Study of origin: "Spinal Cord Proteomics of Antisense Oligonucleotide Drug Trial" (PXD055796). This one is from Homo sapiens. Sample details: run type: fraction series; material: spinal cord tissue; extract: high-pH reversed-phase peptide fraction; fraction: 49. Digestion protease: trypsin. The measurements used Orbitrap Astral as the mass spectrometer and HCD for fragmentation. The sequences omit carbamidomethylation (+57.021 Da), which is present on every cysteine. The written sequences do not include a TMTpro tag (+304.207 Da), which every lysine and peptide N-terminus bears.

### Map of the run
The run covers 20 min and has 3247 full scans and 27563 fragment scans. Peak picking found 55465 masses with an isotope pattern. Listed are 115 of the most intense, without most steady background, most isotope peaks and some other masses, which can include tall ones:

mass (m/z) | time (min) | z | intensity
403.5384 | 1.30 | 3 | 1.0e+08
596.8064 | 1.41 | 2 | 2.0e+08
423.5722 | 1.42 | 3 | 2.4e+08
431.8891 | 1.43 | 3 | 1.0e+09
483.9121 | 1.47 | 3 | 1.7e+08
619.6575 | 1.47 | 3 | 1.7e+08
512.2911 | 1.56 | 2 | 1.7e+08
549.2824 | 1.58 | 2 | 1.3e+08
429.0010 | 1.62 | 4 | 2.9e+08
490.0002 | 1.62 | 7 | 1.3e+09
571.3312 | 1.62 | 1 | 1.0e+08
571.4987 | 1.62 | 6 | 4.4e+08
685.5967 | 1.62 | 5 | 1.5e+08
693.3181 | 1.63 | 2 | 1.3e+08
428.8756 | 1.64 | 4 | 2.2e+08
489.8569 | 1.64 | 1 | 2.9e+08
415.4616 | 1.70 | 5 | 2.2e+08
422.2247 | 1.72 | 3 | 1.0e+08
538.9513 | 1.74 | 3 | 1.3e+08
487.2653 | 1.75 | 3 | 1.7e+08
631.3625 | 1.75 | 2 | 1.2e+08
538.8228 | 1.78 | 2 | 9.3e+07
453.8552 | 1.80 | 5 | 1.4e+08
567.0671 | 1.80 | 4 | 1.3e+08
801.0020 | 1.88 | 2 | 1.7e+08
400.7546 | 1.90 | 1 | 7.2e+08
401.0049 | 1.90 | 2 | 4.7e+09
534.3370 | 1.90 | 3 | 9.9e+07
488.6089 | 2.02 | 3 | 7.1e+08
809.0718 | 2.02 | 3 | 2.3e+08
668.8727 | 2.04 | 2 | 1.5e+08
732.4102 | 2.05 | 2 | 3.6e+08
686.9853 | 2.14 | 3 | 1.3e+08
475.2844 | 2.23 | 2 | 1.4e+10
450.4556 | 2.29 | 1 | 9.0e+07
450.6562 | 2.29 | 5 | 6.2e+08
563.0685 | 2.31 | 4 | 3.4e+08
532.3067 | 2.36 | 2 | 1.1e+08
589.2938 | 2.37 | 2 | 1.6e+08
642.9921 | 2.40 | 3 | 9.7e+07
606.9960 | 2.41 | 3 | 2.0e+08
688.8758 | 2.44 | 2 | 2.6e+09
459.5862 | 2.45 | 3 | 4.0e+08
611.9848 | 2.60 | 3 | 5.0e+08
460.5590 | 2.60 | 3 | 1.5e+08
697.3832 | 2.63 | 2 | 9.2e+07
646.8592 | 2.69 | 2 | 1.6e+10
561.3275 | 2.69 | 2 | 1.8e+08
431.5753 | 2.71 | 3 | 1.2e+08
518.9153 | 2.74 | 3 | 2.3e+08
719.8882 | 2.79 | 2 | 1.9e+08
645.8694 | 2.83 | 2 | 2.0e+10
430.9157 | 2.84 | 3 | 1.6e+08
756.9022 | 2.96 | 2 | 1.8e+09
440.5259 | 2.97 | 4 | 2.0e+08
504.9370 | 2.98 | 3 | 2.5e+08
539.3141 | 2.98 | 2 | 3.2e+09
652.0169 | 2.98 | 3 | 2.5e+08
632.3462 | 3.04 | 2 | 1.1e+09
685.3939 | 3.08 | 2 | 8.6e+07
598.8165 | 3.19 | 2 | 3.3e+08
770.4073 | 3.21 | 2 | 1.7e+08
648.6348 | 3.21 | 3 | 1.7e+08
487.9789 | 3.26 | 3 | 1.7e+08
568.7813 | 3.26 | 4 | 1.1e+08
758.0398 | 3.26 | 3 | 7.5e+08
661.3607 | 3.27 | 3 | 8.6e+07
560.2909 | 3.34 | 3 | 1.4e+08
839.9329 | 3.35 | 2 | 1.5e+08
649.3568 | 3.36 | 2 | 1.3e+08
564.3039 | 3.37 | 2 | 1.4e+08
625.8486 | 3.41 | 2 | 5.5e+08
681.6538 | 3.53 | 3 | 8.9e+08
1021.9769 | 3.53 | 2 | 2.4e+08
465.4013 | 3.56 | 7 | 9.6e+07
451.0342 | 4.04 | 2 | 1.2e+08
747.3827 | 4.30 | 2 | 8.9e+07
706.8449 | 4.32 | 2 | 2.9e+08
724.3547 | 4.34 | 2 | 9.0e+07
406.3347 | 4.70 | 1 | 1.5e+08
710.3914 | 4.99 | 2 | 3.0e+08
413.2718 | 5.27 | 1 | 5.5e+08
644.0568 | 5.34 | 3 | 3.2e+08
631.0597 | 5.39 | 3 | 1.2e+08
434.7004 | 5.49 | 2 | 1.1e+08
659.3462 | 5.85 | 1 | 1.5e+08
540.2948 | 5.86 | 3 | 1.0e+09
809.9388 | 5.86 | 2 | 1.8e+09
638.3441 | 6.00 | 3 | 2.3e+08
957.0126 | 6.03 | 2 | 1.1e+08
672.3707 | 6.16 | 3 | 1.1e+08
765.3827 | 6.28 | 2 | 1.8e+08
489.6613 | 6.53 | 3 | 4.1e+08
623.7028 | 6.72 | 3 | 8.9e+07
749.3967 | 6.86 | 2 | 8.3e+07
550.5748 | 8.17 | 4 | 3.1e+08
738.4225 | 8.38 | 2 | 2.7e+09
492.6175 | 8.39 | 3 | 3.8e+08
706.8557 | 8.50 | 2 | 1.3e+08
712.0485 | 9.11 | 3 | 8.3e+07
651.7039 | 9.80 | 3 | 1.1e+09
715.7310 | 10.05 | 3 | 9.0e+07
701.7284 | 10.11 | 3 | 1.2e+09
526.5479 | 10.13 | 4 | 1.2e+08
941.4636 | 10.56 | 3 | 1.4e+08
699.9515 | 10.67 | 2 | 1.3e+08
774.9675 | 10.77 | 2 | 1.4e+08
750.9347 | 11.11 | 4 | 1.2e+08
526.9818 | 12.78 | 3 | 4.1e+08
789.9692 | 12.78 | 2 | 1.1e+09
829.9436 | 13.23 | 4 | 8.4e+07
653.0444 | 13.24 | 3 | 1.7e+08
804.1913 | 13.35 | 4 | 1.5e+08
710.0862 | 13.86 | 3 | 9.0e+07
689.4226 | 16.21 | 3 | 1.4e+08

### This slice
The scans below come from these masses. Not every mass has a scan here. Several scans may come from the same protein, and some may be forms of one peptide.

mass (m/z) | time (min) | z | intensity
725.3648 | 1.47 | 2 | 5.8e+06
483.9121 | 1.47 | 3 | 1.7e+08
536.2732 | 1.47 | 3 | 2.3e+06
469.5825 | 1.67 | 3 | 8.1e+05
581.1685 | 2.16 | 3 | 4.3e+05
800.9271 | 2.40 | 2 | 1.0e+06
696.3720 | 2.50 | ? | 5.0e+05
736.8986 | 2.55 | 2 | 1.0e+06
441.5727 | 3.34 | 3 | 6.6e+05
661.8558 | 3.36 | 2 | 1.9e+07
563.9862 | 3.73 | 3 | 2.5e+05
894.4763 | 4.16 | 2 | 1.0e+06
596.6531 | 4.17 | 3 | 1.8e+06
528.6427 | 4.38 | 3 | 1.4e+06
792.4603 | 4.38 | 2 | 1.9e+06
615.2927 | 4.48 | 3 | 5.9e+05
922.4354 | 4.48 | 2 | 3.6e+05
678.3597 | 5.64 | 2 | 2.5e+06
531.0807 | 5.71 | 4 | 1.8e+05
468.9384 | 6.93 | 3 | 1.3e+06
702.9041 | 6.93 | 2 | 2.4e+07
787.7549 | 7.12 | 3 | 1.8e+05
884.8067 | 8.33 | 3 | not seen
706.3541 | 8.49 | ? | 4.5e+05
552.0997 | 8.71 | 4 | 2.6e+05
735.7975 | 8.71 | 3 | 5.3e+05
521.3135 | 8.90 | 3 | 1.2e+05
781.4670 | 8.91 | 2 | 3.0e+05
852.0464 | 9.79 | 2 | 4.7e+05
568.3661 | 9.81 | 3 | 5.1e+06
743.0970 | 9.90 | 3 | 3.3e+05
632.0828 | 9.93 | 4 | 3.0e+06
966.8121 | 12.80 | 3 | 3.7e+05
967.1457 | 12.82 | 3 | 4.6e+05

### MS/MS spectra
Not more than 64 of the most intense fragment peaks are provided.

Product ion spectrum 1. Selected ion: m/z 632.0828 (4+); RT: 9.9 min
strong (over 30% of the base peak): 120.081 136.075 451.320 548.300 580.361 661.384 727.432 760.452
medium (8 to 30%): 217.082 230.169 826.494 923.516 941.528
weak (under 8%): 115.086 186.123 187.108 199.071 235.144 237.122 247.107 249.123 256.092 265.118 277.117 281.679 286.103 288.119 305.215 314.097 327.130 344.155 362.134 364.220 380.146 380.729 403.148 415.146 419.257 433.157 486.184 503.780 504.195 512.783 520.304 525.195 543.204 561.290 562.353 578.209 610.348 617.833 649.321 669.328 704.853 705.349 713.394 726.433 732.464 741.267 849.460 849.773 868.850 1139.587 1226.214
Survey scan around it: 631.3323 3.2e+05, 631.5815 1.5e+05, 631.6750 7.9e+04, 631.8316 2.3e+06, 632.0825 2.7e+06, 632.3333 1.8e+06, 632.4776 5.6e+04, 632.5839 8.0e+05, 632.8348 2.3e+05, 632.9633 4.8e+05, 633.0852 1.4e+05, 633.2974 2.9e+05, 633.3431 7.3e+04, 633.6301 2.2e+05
Ranked matches:
1) GGELVYTDSEARDVFEK isolated at M+2 (confidence 90%)
Source protein: Plectin (PLEC, Q15149)
Labelled peaks: 661.38 = b(4), 548.30 = b(3), 760.45 = b(5), 136.08 = Imm-Y, 120.08 = Imm-F, 451.32 = y(1), 727.43 = y(3), 580.36 = y(2), 941.53 = y(5), 923.52 = b(6), 826.49 = y(4), 217.08 = TD internal, 305.22 = whole tag, 277.12 = FE internal, 562.35 = y(2)-H2O, 288.12 = SEA internal, 265.12 = YT internal, 362.13 = YTD-H2O internal, 403.15 = DSEA internal, 281.68 = y(2)-H2O++, 249.12 = FE-CO internal, 419.26 = b(2), 520.30 = a(3), 364.22 = y(3)++, 237.12 = YT-CO internal, 433.16 = TDSE internal, 199.07 = TD-H2O internal, 380.15 = YTD internal, 247.11 = YT-H2O internal, 1139.59 = b(8)

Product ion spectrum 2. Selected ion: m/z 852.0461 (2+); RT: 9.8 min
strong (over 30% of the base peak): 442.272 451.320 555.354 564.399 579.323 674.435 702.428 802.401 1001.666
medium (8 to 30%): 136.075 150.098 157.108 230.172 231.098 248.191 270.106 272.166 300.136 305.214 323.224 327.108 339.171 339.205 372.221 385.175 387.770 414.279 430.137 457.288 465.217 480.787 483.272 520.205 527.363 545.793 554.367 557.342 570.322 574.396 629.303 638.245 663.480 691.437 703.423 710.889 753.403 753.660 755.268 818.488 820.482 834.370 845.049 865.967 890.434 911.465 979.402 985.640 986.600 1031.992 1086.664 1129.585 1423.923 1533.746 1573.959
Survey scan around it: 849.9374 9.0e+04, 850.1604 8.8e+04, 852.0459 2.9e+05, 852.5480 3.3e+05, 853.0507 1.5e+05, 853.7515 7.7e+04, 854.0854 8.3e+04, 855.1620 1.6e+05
Ranked matches:
1) HLFPIQVIK (confidence 99%)
Source protein: WD repeat-containing protein 7 (WDR7, Q9Y4E6)
Labelled peaks: 442.27 = b(1), 451.32 = y(1), 555.35 = b(2), 1001.67 = y(6), 674.44 = a(3), 702.43 = b(3), 564.40 = y(2), 414.28 = a(1), 663.48 = y(3), 527.36 = a(2), 305.21 = whole tag

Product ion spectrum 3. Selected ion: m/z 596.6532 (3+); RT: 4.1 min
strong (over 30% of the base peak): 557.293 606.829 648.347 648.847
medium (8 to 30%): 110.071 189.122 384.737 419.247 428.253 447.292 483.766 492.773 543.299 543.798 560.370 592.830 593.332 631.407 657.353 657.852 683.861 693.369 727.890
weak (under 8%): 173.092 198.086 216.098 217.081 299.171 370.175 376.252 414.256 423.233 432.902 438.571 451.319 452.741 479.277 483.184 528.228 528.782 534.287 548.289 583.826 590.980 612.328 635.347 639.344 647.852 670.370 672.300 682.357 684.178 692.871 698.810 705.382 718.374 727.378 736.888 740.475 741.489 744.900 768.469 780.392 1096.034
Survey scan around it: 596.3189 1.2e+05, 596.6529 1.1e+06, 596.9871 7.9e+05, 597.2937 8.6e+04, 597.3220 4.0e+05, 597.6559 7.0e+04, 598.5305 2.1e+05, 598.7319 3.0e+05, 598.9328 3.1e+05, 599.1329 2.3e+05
Ranked matches:
1) AALAHSEEVTASQVA (confidence 99%)
Source protein: Plectin (PLEC, Q15149)
Labelled peaks: 557.29 = b(8)++, 648.85 = b(10)-H2O++ isotope, 648.35 = b(10)-H2O++, 606.83 = b(9)++, 631.41 = b(4), 492.77 = b(7)++, 110.07 = Imm-H, 189.12 = y(2), 483.77 = b(7)-H2O++, 419.25 = b(6)-H2O++, 384.74 = b(5)++, 683.86 = b(11)-H2O++, 428.25 = b(6)++, 657.35 = b(10)++, 447.29 = b(2), 560.37 = b(3), 727.38 = b(12)-H2O++, 548.29 = b(8)-H2O++, 216.10 = SQ internal, 173.09 = TA internal, 768.47 = b(5), 692.87 = b(11)++, 590.98 = p-NH3+++, 217.08 = SE internal, 198.09 = SQ-H2O internal, 483.18 = HSEE internal, 740.48 = a(5), 299.17 = y(3)-H2O, 376.25 = b(1)

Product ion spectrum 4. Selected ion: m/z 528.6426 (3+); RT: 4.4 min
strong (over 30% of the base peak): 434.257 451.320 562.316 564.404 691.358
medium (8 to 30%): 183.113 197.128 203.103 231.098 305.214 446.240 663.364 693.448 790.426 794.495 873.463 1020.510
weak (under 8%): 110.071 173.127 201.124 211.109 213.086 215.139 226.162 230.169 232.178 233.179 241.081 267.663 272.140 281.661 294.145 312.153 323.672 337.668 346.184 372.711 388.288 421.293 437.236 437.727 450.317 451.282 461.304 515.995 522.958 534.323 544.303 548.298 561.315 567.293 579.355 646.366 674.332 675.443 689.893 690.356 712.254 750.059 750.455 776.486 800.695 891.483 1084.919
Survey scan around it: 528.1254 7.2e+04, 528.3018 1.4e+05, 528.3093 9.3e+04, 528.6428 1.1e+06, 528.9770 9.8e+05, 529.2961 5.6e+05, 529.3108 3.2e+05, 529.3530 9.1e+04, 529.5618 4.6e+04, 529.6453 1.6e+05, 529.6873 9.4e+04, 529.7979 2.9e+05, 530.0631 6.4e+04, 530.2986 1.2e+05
Ranked matches:
1) EQEVTELK (confidence 99%)
Source protein: Myosin-14 (MYH14, Q7Z406)
Labelled peaks: 691.36 = b(3), 451.32 = y(1), 564.40 = y(2), 562.32 = b(2), 434.26 = b(1), 790.43 = b(4), 794.50 = y(4), 231.10 = TE internal, 305.21 = whole tag, 693.45 = y(3), 873.46 = b(5)-H2O, 1020.51 = b(6), 183.11 = VT-H2O internal, 203.10 = TE-CO internal, 663.36 = a(3), 891.48 = b(5), 201.12 = VT internal, 213.09 = TE-H2O internal, 776.49 = y(4)-H2O, 674.33 = b(3)-NH3, 226.16 = y(1)++, 544.30 = b(2)-H2O, 534.32 = a(2), 173.13 = VT-CO internal

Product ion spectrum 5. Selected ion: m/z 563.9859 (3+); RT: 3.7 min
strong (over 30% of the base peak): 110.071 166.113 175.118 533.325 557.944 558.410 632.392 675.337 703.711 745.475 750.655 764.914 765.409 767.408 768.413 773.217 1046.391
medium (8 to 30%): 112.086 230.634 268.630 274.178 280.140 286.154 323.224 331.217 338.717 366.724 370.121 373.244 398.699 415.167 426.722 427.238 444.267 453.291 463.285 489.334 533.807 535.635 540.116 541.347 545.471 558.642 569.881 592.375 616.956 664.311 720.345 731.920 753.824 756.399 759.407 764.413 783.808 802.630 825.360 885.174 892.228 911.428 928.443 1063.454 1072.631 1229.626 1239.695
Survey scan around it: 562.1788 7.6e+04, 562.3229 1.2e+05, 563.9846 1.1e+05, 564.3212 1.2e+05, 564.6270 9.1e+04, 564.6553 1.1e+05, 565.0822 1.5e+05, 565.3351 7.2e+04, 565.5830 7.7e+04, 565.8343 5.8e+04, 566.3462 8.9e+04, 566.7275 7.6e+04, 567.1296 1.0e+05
Ranked matches:
1) EVVLQVEEERR (confidence 99%)
Source protein: Myosin-14 (MYH14, Q7Z406)
Labelled peaks: 533.33 = b(2), 632.39 = b(3), 175.12 = y(1), 166.11 = y(2)++, 745.48 = b(4), 331.22 = y(2), 112.09 = Imm-R-NH3, 928.44 = y(7)-NH3, 230.63 = y(3)++

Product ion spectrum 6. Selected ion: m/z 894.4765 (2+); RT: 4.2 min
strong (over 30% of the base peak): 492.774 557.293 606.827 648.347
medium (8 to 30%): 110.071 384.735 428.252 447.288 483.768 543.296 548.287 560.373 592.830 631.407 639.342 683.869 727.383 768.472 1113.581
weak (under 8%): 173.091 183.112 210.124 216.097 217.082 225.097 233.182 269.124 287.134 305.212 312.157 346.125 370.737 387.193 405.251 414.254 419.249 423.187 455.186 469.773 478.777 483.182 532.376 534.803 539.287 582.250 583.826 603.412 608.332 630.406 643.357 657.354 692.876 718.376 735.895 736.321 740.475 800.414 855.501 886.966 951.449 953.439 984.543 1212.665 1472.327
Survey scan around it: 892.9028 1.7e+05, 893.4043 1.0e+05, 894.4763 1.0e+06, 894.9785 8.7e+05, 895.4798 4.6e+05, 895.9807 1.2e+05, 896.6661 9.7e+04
Same neutral mass as scan 3, in a different charge state and at about the same time. The peaks in common include scan 3's b(3), b(4), b(5), b(7)++, b(8)++, b(9)++, b(10)++ and b(11)++.
Ranked matches:
1) AALAHSEEVTASQVA (confidence 99%)
Source protein: Plectin (PLEC, Q15149)
Labelled peaks: 557.29 = b(8)++, 648.35 = b(10)-H2O++, 492.77 = b(7)++, 606.83 = b(9)++, 483.77 = b(7)-H2O++, 631.41 = b(4), 560.37 = b(3), 110.07 = Imm-H, 727.38 = b(12)-H2O++, 548.29 = b(8)-H2O++, 447.29 = b(2), 768.47 = b(5), 1113.58 = b(8), 683.87 = b(11)-H2O++, 216.10 = SQ internal, 984.54 = b(7), 692.88 = b(11)++, 855.50 = b(6), 657.35 = b(10)++, 532.38 = a(3), 1212.67 = b(9), 269.12 = ASQ-H2O internal, 225.10 = HS internal, 483.18 = HSEE internal, 603.41 = a(4), 387.19 = y(4)-NH3, 346.13 = SEE internal, 305.21 = whole tag, 800.41 = b(13)++, 217.08 = SE internal, 287.13 = ASQ internal, 173.09 = TA internal, 740.48 = a(5)

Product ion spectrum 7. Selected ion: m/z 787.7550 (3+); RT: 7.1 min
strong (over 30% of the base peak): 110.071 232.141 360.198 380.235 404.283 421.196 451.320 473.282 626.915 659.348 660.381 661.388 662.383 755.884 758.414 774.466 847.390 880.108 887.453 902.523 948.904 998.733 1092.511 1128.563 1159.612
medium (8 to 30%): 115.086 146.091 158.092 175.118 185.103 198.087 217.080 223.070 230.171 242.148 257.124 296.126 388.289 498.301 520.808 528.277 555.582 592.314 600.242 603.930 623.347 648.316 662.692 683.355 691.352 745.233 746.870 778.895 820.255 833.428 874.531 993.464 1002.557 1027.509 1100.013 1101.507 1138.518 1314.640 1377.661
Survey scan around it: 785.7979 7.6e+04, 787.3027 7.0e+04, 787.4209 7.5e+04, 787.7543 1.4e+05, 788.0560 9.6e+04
Ranked matches:
1) VQELQQQ[+0.9840]SAREVGELQGR isolated at M+1 (confidence 65%)
2) VQELQQ[+0.9840]QSAREVGELQGR isolated at M+1 (confidence 20%)
Source protein: Myosin-14 (MYH14, Q7Z406)
Labelled peaks (first sequence): 659.35 = y(6), 232.14 = y(2), 887.45 = y(8), 902.52 = b(5), 774.47 = b(4), 758.41 = y(7), 661.39 = b(3), 1159.61 = b(7), 404.28 = b(1), 360.20 = y(3), 473.28 = y(4), 175.12 = y(1), 592.31 = y(11)-H2O++, 158.09 = y(1)-NH3, 874.53 = a(5)

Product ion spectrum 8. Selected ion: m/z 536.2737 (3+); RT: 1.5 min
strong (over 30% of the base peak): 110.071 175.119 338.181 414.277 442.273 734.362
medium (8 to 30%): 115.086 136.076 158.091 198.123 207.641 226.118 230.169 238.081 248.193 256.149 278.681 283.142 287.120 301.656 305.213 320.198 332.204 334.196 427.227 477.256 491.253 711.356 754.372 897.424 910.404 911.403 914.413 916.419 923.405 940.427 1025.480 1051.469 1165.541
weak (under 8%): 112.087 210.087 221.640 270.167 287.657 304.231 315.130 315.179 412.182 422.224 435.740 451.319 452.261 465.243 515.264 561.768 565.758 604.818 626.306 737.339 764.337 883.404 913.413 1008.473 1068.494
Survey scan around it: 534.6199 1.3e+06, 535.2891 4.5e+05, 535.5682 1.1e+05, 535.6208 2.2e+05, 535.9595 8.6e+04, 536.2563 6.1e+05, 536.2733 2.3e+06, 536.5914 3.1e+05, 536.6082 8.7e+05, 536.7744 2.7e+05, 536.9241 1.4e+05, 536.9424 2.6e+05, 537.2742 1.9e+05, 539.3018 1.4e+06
Ranked matches:
1) HPQGEQMYR[+0.9840]R (confidence 90%)
Source protein: Plectin (PLEC, Q15149)
Labelled peaks: 442.27 = b(1), 414.28 = a(1), 175.12 = y(1), 110.07 = Imm-H, 305.21 = whole tag, 226.12 = PQ internal, 923.41 = y(7)-NH3, 940.43 = y(7), 198.12 = PQ-CO internal, 491.25 = b(6)++, 332.20 = y(2), 334.20 = b(3)++, 136.08 = Imm-Y, 1165.54 = y(9), 158.09 = y(1)-NH3, 754.37 = y(5), 1051.47 = y(8)-NH3, 427.23 = b(5)++, 477.26 = y(3)-H2O, 283.14 = PQG internal, 270.17 = b(2)++, 1068.49 = y(8), 626.31 = y(4), 221.64 = b(1)++, 315.13 = QGE internal, 112.09 = Imm-R-NH3, 737.34 = y(5)-NH3, 883.40 = y(6), 412.18 = PQGE internal, 315.18 = y(2)-NH3

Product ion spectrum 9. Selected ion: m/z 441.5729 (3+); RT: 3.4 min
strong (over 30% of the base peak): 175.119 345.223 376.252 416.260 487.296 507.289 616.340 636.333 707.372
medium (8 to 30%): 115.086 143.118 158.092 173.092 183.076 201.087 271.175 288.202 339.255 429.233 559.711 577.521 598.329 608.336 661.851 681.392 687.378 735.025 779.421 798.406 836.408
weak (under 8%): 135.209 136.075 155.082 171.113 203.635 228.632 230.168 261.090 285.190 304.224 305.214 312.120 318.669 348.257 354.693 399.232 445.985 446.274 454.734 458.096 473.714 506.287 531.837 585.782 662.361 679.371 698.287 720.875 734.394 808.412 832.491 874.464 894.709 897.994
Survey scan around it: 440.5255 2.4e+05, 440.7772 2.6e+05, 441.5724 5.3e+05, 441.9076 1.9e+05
Ranked matches:
1) AMEAEAAGLR (confidence 99%)
Source protein: Myosin-14 (MYH14, Q7Z406)
Labelled peaks: 636.33 = b(3), 416.26 = y(4), 376.25 = b(1), 507.29 = b(2), 487.30 = y(5), 707.37 = b(4), 616.34 = y(6), 175.12 = y(1), 345.22 = y(3), 661.85 = p++, 158.09 = y(1)-NH3, 608.34 = a(3), 201.09 = EA internal, 687.38 = y(7), 271.18 = y(2)-NH3, 598.33 = y(6)-H2O, 183.08 = EA-H2O internal, 143.12 = GL-CO internal, 836.41 = b(5), 288.20 = y(2), 173.09 = EA-CO internal, 798.41 = y(8)-H2O, 348.26 = a(1), 171.11 = GL internal, 305.21 = whole tag, 399.23 = y(4)-NH3, 261.09 = ME internal, 679.37 = a(4), 808.41 = a(5)

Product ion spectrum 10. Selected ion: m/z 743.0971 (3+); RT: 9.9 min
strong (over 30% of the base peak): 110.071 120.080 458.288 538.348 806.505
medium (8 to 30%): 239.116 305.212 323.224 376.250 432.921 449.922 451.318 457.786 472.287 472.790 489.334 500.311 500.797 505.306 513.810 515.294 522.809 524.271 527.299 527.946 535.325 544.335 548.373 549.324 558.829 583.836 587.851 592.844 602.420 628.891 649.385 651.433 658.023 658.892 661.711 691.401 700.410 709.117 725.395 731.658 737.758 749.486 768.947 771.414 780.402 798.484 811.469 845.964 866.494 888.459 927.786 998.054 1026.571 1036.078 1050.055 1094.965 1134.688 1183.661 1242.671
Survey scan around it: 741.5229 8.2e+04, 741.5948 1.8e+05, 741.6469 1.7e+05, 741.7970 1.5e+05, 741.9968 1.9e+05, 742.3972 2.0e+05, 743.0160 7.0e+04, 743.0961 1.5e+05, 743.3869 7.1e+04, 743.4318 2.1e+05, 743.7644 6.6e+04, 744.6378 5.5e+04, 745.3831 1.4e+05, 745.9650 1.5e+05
Ranked matches:
1) ALLFGHTASITCLSK (confidence 99%)
Source protein: WD repeat-containing protein 7 (WDR7, Q9Y4E6)
Labelled peaks: 110.07 = Imm-H, 806.51 = b(5), 538.35 = y(2), 120.08 = Imm-F, 592.84 = b(9)-H2O++, 602.42 = b(3), 651.43 = y(3), 376.25 = b(1), 1183.66 = y(8), 472.29 = b(6)++, 549.32 = b(8)-H2O++, 522.81 = b(7)++, 451.32 = y(1), 811.47 = y(4), 489.33 = b(2), 749.49 = b(4), 649.39 = b(10)-H2O++, 305.21 = whole tag

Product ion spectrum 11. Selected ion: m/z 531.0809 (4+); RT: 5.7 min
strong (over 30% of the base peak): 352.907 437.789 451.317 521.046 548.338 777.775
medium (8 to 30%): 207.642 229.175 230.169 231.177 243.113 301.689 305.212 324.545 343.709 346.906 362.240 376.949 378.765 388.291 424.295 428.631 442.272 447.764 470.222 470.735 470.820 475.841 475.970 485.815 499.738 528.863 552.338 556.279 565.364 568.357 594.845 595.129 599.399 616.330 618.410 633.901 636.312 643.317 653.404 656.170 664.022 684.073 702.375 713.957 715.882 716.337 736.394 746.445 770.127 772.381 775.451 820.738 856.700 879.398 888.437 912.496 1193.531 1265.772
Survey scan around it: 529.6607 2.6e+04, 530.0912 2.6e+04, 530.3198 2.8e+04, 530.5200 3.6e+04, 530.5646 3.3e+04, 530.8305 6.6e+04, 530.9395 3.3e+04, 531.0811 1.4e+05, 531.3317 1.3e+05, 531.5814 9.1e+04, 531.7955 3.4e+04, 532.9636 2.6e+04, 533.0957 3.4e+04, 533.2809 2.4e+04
Ranked matches:
1) HKPLLIDMNK (confidence 99%)
Source protein: Plectin (PLEC, Q15149)
Labelled peaks: 437.79 = b(2)++, 451.32 = y(1), 548.34 = y(2)-NH3, 599.40 = b(5)++, 324.55 = b(3)+++, 442.27 = b(1), 305.21 = whole tag, 565.36 = y(2), 552.34 = PLLID internal, 475.97 = b(7)+++, 362.24 = b(4)+++

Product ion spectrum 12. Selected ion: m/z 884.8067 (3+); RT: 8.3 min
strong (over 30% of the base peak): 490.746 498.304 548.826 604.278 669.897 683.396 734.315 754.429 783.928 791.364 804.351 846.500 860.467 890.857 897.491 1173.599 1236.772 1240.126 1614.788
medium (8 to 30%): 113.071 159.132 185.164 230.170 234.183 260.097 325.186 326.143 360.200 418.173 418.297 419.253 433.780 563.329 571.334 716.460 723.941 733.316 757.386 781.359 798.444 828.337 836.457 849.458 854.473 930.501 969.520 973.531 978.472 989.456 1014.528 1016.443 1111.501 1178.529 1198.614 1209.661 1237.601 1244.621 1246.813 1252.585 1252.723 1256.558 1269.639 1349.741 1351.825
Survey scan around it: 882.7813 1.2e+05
Ranked matches:
1) KEEELQ[+0.9840]AALARAEDEGGAR (confidence 50%)
2) KEEELQAALARAEDEGGAR isolated at M+1 (confidence 40%)
A deamidated peptide is hard to tell from a heavier isotope of the unmodified one.
Source protein: Myosin-14 (MYH14, Q7Z406)
Labelled peaks (first sequence): 804.35 = y(8), 498.30 = b(3)++, 604.28 = y(6), 1349.74 = b(6)-NH3, 433.78 = b(2)++, 360.20 = y(4), 733.32 = y(7), 1269.64 = y(13)-NH3

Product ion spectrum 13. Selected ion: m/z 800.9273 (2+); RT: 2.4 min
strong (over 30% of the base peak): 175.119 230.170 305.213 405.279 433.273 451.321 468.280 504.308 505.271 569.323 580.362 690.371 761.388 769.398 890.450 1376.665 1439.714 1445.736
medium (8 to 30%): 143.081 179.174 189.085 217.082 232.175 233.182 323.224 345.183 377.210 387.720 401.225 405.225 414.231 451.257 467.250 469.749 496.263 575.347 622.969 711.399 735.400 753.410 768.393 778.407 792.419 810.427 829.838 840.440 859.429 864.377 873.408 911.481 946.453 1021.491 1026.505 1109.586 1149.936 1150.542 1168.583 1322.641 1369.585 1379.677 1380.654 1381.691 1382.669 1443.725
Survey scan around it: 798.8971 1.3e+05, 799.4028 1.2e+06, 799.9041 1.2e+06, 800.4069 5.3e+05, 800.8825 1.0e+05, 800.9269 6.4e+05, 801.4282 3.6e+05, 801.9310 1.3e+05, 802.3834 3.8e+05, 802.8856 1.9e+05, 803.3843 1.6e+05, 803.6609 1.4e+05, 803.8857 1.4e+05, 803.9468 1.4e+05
Ranked matches:
1) QAADAEMEK (confidence 99%)
Source protein: Plectin (PLEC, Q15149)
Labelled peaks: 433.27 = b(1), 890.45 = b(6), 305.21 = whole tag, 451.32 = y(1), 690.37 = b(4), 504.31 = b(2), 405.28 = a(1), 580.36 = y(2), 911.48 = y(5), 840.44 = y(4), 1150.54 = b(8), 1168.58 = y(8), 1021.49 = b(7), 792.42 = p-NH3++, 575.35 = b(3), 711.40 = y(3), 1026.51 = y(6)

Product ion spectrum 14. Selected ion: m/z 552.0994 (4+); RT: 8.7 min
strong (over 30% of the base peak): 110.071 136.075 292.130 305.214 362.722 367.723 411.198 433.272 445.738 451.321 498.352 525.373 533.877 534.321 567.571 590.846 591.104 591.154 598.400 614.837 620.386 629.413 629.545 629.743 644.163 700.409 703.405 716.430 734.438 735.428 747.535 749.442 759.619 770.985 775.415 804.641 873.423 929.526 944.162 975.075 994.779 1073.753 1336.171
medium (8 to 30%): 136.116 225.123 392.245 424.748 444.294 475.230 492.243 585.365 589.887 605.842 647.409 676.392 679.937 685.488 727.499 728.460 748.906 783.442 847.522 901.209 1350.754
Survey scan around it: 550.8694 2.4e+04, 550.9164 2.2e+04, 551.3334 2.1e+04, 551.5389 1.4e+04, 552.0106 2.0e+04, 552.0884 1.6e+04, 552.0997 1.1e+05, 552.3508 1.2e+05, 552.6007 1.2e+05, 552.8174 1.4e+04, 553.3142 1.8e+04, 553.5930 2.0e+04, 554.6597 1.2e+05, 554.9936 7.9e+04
Ranked matches:
1) QTLSIYQALKK (confidence 99%)
Source protein: Plectin (PLEC, Q15149)
Labelled peaks: 451.32 = y(1), 433.27 = b(1), 534.32 = b(2), 136.08 = Imm-Y, 716.43 = b(4)-H2O, 734.44 = b(4), 305.21 = whole tag, 598.40 = y(5)++, 770.99 = y(8)-H2O++, 847.52 = b(5), 679.94 = y(6)++, 647.41 = b(3), 589.89 = y(5)-NH3++

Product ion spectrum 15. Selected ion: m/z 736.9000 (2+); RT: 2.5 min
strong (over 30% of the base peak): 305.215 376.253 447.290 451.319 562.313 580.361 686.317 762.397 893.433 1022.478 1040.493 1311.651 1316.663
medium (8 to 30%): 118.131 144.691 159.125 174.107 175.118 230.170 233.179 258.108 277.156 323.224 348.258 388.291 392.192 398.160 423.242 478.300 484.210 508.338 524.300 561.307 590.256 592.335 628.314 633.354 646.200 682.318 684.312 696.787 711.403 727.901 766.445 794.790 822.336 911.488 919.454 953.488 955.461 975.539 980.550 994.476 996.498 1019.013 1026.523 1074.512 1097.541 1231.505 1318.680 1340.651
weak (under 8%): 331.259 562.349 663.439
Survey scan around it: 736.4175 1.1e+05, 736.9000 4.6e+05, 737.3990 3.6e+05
Relative to scan 13, this peptide measures about 128.05 Da lighter. The peaks in common include that scan's y(1), y(2), y(3), y(5) and y(6). Shifted by that mass: that scan's b(2) to 376.25 (b(1) here), b(3) to 447.29 (b(2) here), b(4) to 562.31 (b(3) here), b(6) to 762.40 (b(5) here), b(7) to 893.43 (b(6) here).
Ranked matches:
1) AADAEMEK (confidence 99%)
Source protein: Plectin (PLEC, Q15149)
Labelled peaks: 376.25 = b(1), 562.31 = b(3), 447.29 = b(2), 451.32 = y(1), 305.22 = whole tag, 580.36 = y(2), 1022.48 = b(7), 893.43 = b(6), 762.40 = b(5), 1026.52 = y(6), 633.35 = b(4), 711.40 = y(3), 911.49 = y(5), 348.26 = a(1), 727.90 = p-H2O++, 258.11 = ADA internal, 1097.54 = y(7), 562.35 = y(2)-H2O

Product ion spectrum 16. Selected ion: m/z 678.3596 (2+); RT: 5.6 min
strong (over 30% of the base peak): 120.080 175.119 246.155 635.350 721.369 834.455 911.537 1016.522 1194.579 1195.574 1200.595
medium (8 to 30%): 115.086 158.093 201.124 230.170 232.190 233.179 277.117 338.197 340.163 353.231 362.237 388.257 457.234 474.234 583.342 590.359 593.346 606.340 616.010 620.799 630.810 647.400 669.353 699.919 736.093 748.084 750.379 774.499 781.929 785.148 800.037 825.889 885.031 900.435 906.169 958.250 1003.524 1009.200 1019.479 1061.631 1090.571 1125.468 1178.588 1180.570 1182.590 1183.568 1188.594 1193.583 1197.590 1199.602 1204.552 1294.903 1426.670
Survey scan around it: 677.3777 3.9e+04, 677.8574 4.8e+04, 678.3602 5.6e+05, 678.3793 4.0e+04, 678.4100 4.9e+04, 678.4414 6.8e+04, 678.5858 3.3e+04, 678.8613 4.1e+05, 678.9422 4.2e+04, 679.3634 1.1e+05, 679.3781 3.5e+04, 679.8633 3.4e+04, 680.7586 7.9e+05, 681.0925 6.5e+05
Ranked matches:
1) TAEDLFEAR (confidence 98%)
Source protein: Plectin (PLEC, Q15149)
Labelled peaks: 635.35 = y(5), 175.12 = y(1), 834.46 = b(5), 246.16 = y(2), 120.08 = Imm-F, 721.37 = b(4), 750.38 = y(6), 158.09 = y(1)-NH3, 606.34 = b(3), 669.35 = p-H2O++

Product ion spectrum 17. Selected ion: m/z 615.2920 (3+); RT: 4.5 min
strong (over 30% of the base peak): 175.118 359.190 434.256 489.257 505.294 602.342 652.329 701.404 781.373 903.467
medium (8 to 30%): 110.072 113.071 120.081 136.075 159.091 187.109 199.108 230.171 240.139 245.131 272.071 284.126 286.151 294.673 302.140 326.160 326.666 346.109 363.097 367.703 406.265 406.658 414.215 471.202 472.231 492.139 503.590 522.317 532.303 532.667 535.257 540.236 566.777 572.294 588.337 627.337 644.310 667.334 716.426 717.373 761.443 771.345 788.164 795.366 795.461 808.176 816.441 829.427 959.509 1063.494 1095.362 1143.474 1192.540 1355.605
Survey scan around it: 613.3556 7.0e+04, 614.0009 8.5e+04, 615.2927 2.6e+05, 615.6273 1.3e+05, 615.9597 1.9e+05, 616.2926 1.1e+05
Ranked matches:
1) EAM[+15.9949]ECSDVIWQR (confidence 99%)
Source protein: LanC-like protein 2 (LANCL2, Q9NS86)
Labelled peaks: 505.29 = b(2), 903.47 = y(7), 652.33 = b(3), 489.26 = y(3), 602.34 = y(4), 175.12 = y(1), 701.40 = y(5), 434.26 = b(1), 781.37 = b(4), 816.44 = y(6), 159.09 = Imm-W, 1143.47 = b(7), 286.15 = y(2)-NH3, 717.37 = b(4)-CH4SO, 406.27 = a(1), 472.23 = y(3)-NH3, 492.14 = ECSD internal, 363.10 = CSD internal, 1192.54 = y(9), 1063.49 = y(8), 245.13 = y(3)++, 1355.61 = b(9)

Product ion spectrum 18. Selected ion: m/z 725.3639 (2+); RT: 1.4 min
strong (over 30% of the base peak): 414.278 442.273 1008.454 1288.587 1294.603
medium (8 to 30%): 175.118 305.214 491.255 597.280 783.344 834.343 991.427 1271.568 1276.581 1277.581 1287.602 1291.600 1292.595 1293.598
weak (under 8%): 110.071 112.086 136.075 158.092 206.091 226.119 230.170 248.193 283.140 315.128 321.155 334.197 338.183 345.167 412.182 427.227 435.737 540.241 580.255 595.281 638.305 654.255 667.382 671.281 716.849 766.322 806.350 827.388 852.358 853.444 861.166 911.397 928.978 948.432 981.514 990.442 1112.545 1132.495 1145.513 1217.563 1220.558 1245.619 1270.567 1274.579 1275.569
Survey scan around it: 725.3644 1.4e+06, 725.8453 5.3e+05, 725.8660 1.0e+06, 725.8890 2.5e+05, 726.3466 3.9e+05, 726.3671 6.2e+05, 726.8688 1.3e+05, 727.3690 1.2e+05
Against scan 8, the neutral mass is about 157.09 Da lighter. Shared peaks include scan 8's b(1), b(5)++, b(6)++ and y(1). Moved by the same mass: scan 8's y(5) to 597.28 (y(4) here), y(7) to 783.34 (y(6) here), y(8) to 911.40 (y(7) here), y(9) to 1008.45 (y(8) here).
Ranked matches:
1) HPQGEQMYR (confidence 99%)
Source protein: Plectin (PLEC, Q15149)
Labelled peaks: 1008.45 = y(8), 442.27 = b(1), 414.28 = a(1), 597.28 = y(4), 491.26 = b(6)++, 991.43 = y(8)-NH3, 175.12 = y(1), 305.21 = whole tag, 783.34 = y(6), 226.12 = PQ internal, 412.18 = PQGE internal, 671.28 = PQGEQM internal, 853.44 = b(5), 427.23 = b(5)++, 321.16 = y(2)-NH3, 911.40 = y(7), 136.08 = Imm-Y, 540.24 = PQGEQ internal, 110.07 = Imm-H, 716.85 = p-NH3++, 990.44 = y(8)-H2O, 283.14 = PQG internal, 315.13 = QGE internal, 158.09 = y(1)-NH3, 112.09 = Imm-R-NH3, 638.31 = b(8)++, 338.18 = y(2), 580.26 = y(4)-NH3, 981.51 = b(6), 1112.55 = b(7), 667.38 = b(3), 766.32 = y(6)-NH3

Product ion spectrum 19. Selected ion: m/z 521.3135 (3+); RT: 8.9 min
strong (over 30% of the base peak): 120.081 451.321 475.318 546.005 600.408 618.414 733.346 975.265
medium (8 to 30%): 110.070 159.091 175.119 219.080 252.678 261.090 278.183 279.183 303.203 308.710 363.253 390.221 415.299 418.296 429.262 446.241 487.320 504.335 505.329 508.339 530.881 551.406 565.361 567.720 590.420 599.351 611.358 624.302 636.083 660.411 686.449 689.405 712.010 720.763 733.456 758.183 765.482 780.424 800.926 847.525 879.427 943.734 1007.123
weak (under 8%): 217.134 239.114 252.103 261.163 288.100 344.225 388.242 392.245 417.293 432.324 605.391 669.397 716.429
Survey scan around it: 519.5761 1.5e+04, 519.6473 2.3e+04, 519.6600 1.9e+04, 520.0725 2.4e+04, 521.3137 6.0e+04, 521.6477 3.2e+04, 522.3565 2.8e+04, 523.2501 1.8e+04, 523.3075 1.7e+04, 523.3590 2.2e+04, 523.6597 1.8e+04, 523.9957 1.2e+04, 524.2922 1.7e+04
Ranked matches:
1) ISLFQAM[+15.9949]K (confidence 99%)
Source protein: Plectin (PLEC, Q15149)
Labelled peaks: 120.08 = Imm-F, 451.32 = y(1), 618.41 = b(3), 600.41 = b(3)-H2O, 505.33 = b(2), 765.48 = b(4), 487.32 = b(2)-H2O, 733.46 = y(4)-CH4SO, 590.42 = a(3), 418.30 = b(1), 780.42 = y(4)-NH3, 605.39 = y(3)-CH4SO, 669.40 = y(3)

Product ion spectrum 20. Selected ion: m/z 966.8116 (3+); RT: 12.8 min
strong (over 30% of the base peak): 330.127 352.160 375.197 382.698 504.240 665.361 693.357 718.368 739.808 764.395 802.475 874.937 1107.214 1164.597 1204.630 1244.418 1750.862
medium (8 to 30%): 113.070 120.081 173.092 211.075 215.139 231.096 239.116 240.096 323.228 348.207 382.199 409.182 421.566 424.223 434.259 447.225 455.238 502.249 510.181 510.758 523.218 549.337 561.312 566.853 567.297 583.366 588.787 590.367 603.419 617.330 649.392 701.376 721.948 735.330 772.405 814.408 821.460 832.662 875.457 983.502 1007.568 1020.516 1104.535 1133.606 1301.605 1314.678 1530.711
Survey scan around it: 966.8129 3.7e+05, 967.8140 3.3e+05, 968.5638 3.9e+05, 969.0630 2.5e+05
Ranked matches:
1) EQMAQQLAEETQGFQ[+0.9840]RTLEAER (confidence 45%)
2) EQMAQQLAEETQ[+0.9840]GFQRTLEAER (confidence 45%)
Source protein: Plectin (PLEC, Q15149)
Labelled peaks (first sequence): 693.36 = b(3), 375.20 = y(3), 764.40 = b(4), 330.13 = AEE internal, 665.36 = a(3), 504.24 = y(4), 1204.63 = b(8), 718.37 = y(6), 434.26 = b(1), 617.33 = y(5), 1133.61 = b(7), 1020.52 = b(6), 120.08 = Imm-F

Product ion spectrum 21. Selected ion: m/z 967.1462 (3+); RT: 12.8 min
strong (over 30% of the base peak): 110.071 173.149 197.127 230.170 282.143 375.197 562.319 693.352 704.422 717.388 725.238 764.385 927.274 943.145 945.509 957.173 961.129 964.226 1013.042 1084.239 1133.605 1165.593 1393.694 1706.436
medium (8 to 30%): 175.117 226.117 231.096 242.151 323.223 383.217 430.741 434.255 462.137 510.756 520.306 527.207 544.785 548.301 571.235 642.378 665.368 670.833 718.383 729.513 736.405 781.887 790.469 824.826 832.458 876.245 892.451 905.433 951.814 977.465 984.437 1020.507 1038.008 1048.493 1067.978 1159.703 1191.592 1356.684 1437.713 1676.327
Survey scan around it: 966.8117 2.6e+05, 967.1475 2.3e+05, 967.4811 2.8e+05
Ranked matches:
1) EQMAQQLAEETQGFQ[+0.9840]RTLEAER isolated at M+1 (confidence 45%)
2) EQMAQQLAEETQ[+0.9840]GFQRTLEAER isolated at M+1 (confidence 45%)
Source protein: Plectin (PLEC, Q15149)
Labelled peaks (first sequence): 562.32 = b(2), 764.39 = b(4), 375.20 = y(3), 693.35 = b(3), 1133.61 = b(7), 961.13 = p-NH3+++, 1020.51 = b(6), 892.45 = b(5), 665.37 = a(3), 718.38 = y(6), 175.12 = y(1), 434.26 = b(1)

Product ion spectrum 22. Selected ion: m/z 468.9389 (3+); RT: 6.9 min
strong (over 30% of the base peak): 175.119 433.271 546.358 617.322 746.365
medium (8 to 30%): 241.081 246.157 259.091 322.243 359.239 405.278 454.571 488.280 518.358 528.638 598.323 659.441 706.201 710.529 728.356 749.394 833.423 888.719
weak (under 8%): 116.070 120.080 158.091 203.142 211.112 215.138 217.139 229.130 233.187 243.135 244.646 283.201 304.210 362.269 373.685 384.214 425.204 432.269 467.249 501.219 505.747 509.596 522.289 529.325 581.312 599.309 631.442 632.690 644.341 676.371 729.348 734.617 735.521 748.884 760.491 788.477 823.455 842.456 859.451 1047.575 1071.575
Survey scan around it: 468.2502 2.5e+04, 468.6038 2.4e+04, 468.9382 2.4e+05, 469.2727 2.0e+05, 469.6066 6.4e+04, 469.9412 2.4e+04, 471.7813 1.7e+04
Ranked matches:
1) QLLEEELAR (confidence 99%)
Source protein: Plectin (PLEC, Q15149)
Labelled peaks: 546.36 = b(2), 433.27 = b(1), 746.37 = y(6), 617.32 = y(5), 175.12 = y(1), 488.28 = y(4), 659.44 = b(3), 518.36 = a(2), 405.28 = a(1), 728.36 = y(6)-H2O, 241.08 = EE-H2O internal, 359.24 = y(3), 259.09 = EE internal, 246.16 = y(2), 215.14 = LE-CO internal, 788.48 = b(4), 373.69 = y(6)++, 158.09 = y(1)-NH3, 229.13 = y(2)-NH3, 244.65 = y(4)++, 859.45 = y(7), 729.35 = y(6)-NH3, 243.14 = LE internal, 599.31 = y(5)-H2O, 760.49 = a(4), 631.44 = a(3), 529.33 = b(2)-NH3, 501.22 = LEEE internal

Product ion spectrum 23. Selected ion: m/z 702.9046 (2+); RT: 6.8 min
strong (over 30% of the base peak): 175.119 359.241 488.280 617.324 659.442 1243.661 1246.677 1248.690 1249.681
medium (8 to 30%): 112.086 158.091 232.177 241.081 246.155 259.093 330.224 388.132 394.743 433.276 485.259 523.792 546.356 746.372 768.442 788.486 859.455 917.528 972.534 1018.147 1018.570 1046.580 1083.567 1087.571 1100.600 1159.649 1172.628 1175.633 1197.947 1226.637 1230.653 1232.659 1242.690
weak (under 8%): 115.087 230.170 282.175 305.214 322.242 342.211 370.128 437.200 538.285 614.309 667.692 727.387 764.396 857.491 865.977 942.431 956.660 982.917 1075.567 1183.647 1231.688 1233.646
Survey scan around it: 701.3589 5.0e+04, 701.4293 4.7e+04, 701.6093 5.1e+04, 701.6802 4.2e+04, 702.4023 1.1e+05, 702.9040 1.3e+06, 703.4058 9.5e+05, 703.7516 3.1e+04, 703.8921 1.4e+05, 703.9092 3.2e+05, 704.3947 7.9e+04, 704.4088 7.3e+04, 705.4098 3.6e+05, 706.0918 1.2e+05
Same neutral mass as scan 22, at another charge and at about the same time. The peaks in common include that scan's b(4), y(1), y(2), y(3), y(4), y(5), y(6) and y(7).
Ranked matches:
1) QLLEEELAR (confidence 99%)
Source protein: Plectin (PLEC, Q15149)
Labelled peaks: 175.12 = y(1), 488.28 = y(4), 659.44 = b(3), 617.32 = y(5), 359.24 = y(3), 546.36 = b(2), 433.28 = b(1), 788.49 = b(4), 972.53 = y(8), 1046.58 = b(6), 917.53 = b(5), 246.16 = y(2), 158.09 = y(1)-NH3, 746.37 = y(6), 485.26 = LLEE internal, 112.09 = Imm-R-NH3, 1018.57 = a(6), 1159.65 = b(7), 859.46 = y(7), 305.21 = whole tag, 342.21 = y(3)-NH3

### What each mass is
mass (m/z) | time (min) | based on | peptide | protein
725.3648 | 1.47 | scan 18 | HPQGEQMYR | PLEC
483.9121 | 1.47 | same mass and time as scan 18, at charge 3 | HPQGEQMYR | PLEC
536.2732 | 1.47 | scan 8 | HPQGEQMYR[+0.9840]R | PLEC
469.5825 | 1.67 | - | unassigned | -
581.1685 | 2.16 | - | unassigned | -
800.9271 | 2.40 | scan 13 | QAADAEMEK | PLEC
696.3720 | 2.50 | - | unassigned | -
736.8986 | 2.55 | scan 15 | AADAEMEK | PLEC
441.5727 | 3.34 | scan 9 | AMEAEAAGLR | MYH14
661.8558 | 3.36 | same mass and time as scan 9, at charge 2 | AMEAEAAGLR | MYH14
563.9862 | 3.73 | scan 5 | EVVLQVEEERR | MYH14
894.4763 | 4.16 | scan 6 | AALAHSEEVTASQVA | PLEC
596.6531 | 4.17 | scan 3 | AALAHSEEVTASQVA | PLEC
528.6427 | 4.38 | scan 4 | EQEVTELK | MYH14
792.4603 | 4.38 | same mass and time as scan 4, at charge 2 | EQEVTELK | MYH14
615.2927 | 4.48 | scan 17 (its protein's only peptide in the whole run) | EAM[+15.9949]ECSDVIWQR | LANCL2 (rests on one peptide)
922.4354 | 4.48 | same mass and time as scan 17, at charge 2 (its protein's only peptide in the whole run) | EAM[+15.9949]ECSDVIWQR | LANCL2 (rests on one peptide)
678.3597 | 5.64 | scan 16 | TAEDLFEAR | PLEC
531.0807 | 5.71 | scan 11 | HKPLLIDMNK | PLEC
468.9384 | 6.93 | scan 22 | QLLEEELAR | PLEC
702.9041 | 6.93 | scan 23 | QLLEEELAR | PLEC
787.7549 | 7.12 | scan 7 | VQELQQQ[+0.9840]SAREVGELQGR isolated at M+1 (uncertain) | MYH14
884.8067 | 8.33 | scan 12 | KEEELQ[+0.9840]AALARAEDEGGAR (uncertain) | MYH14
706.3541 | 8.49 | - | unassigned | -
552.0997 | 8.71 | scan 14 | QTLSIYQALKK | PLEC
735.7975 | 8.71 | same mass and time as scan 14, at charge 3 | QTLSIYQALKK | PLEC
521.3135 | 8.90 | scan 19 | ISLFQAM[+15.9949]K | PLEC
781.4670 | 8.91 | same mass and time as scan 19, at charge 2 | ISLFQAM[+15.9949]K | PLEC
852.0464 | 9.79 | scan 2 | HLFPIQVIK | WDR7
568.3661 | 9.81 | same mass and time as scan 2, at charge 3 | HLFPIQVIK | WDR7
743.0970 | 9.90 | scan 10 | ALLFGHTASITCLSK | WDR7
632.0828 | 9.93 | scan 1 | GGELVYTDSEARDVFEK isolated at M+2 | PLEC
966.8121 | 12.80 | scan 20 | EQMAQQLAEETQGFQ[+0.9840]RTLEAER (uncertain) | PLEC
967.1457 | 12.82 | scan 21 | EQMAQQLAEETQGFQ[+0.9840]RTLEAER isolated at M+1 (uncertain) | PLEC

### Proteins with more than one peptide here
- Scans 1, 3, 6, 8, 11, 13, 14, 15, 16, 18, 19, 20, 21, 22 and 23: 12 peptides of Plectin (PLEC, Q15149). These scans cover residues 337-346, 601-610, 1867-1875, 2298-2306, 2488-2509, 2744-2758, 3028-3044, 3785-3793, 3839-3849 and 3917-3924 of its 4684 residues.
- Scans 2 and 10: 2 peptides of WD repeat-containing protein 7 (WDR7, Q9Y4E6). These scans cover residues 58-72 and 559-567 of its 1490 residues.
- Scans 4, 5, 7, 9 and 12: 5 peptides of Myosin-14 (MYH14, Q7Z406). These scans cover residues 881-898, 1105-1123, 1190-1197, 1357-1366 and 1870-1880 of its 1995 residues.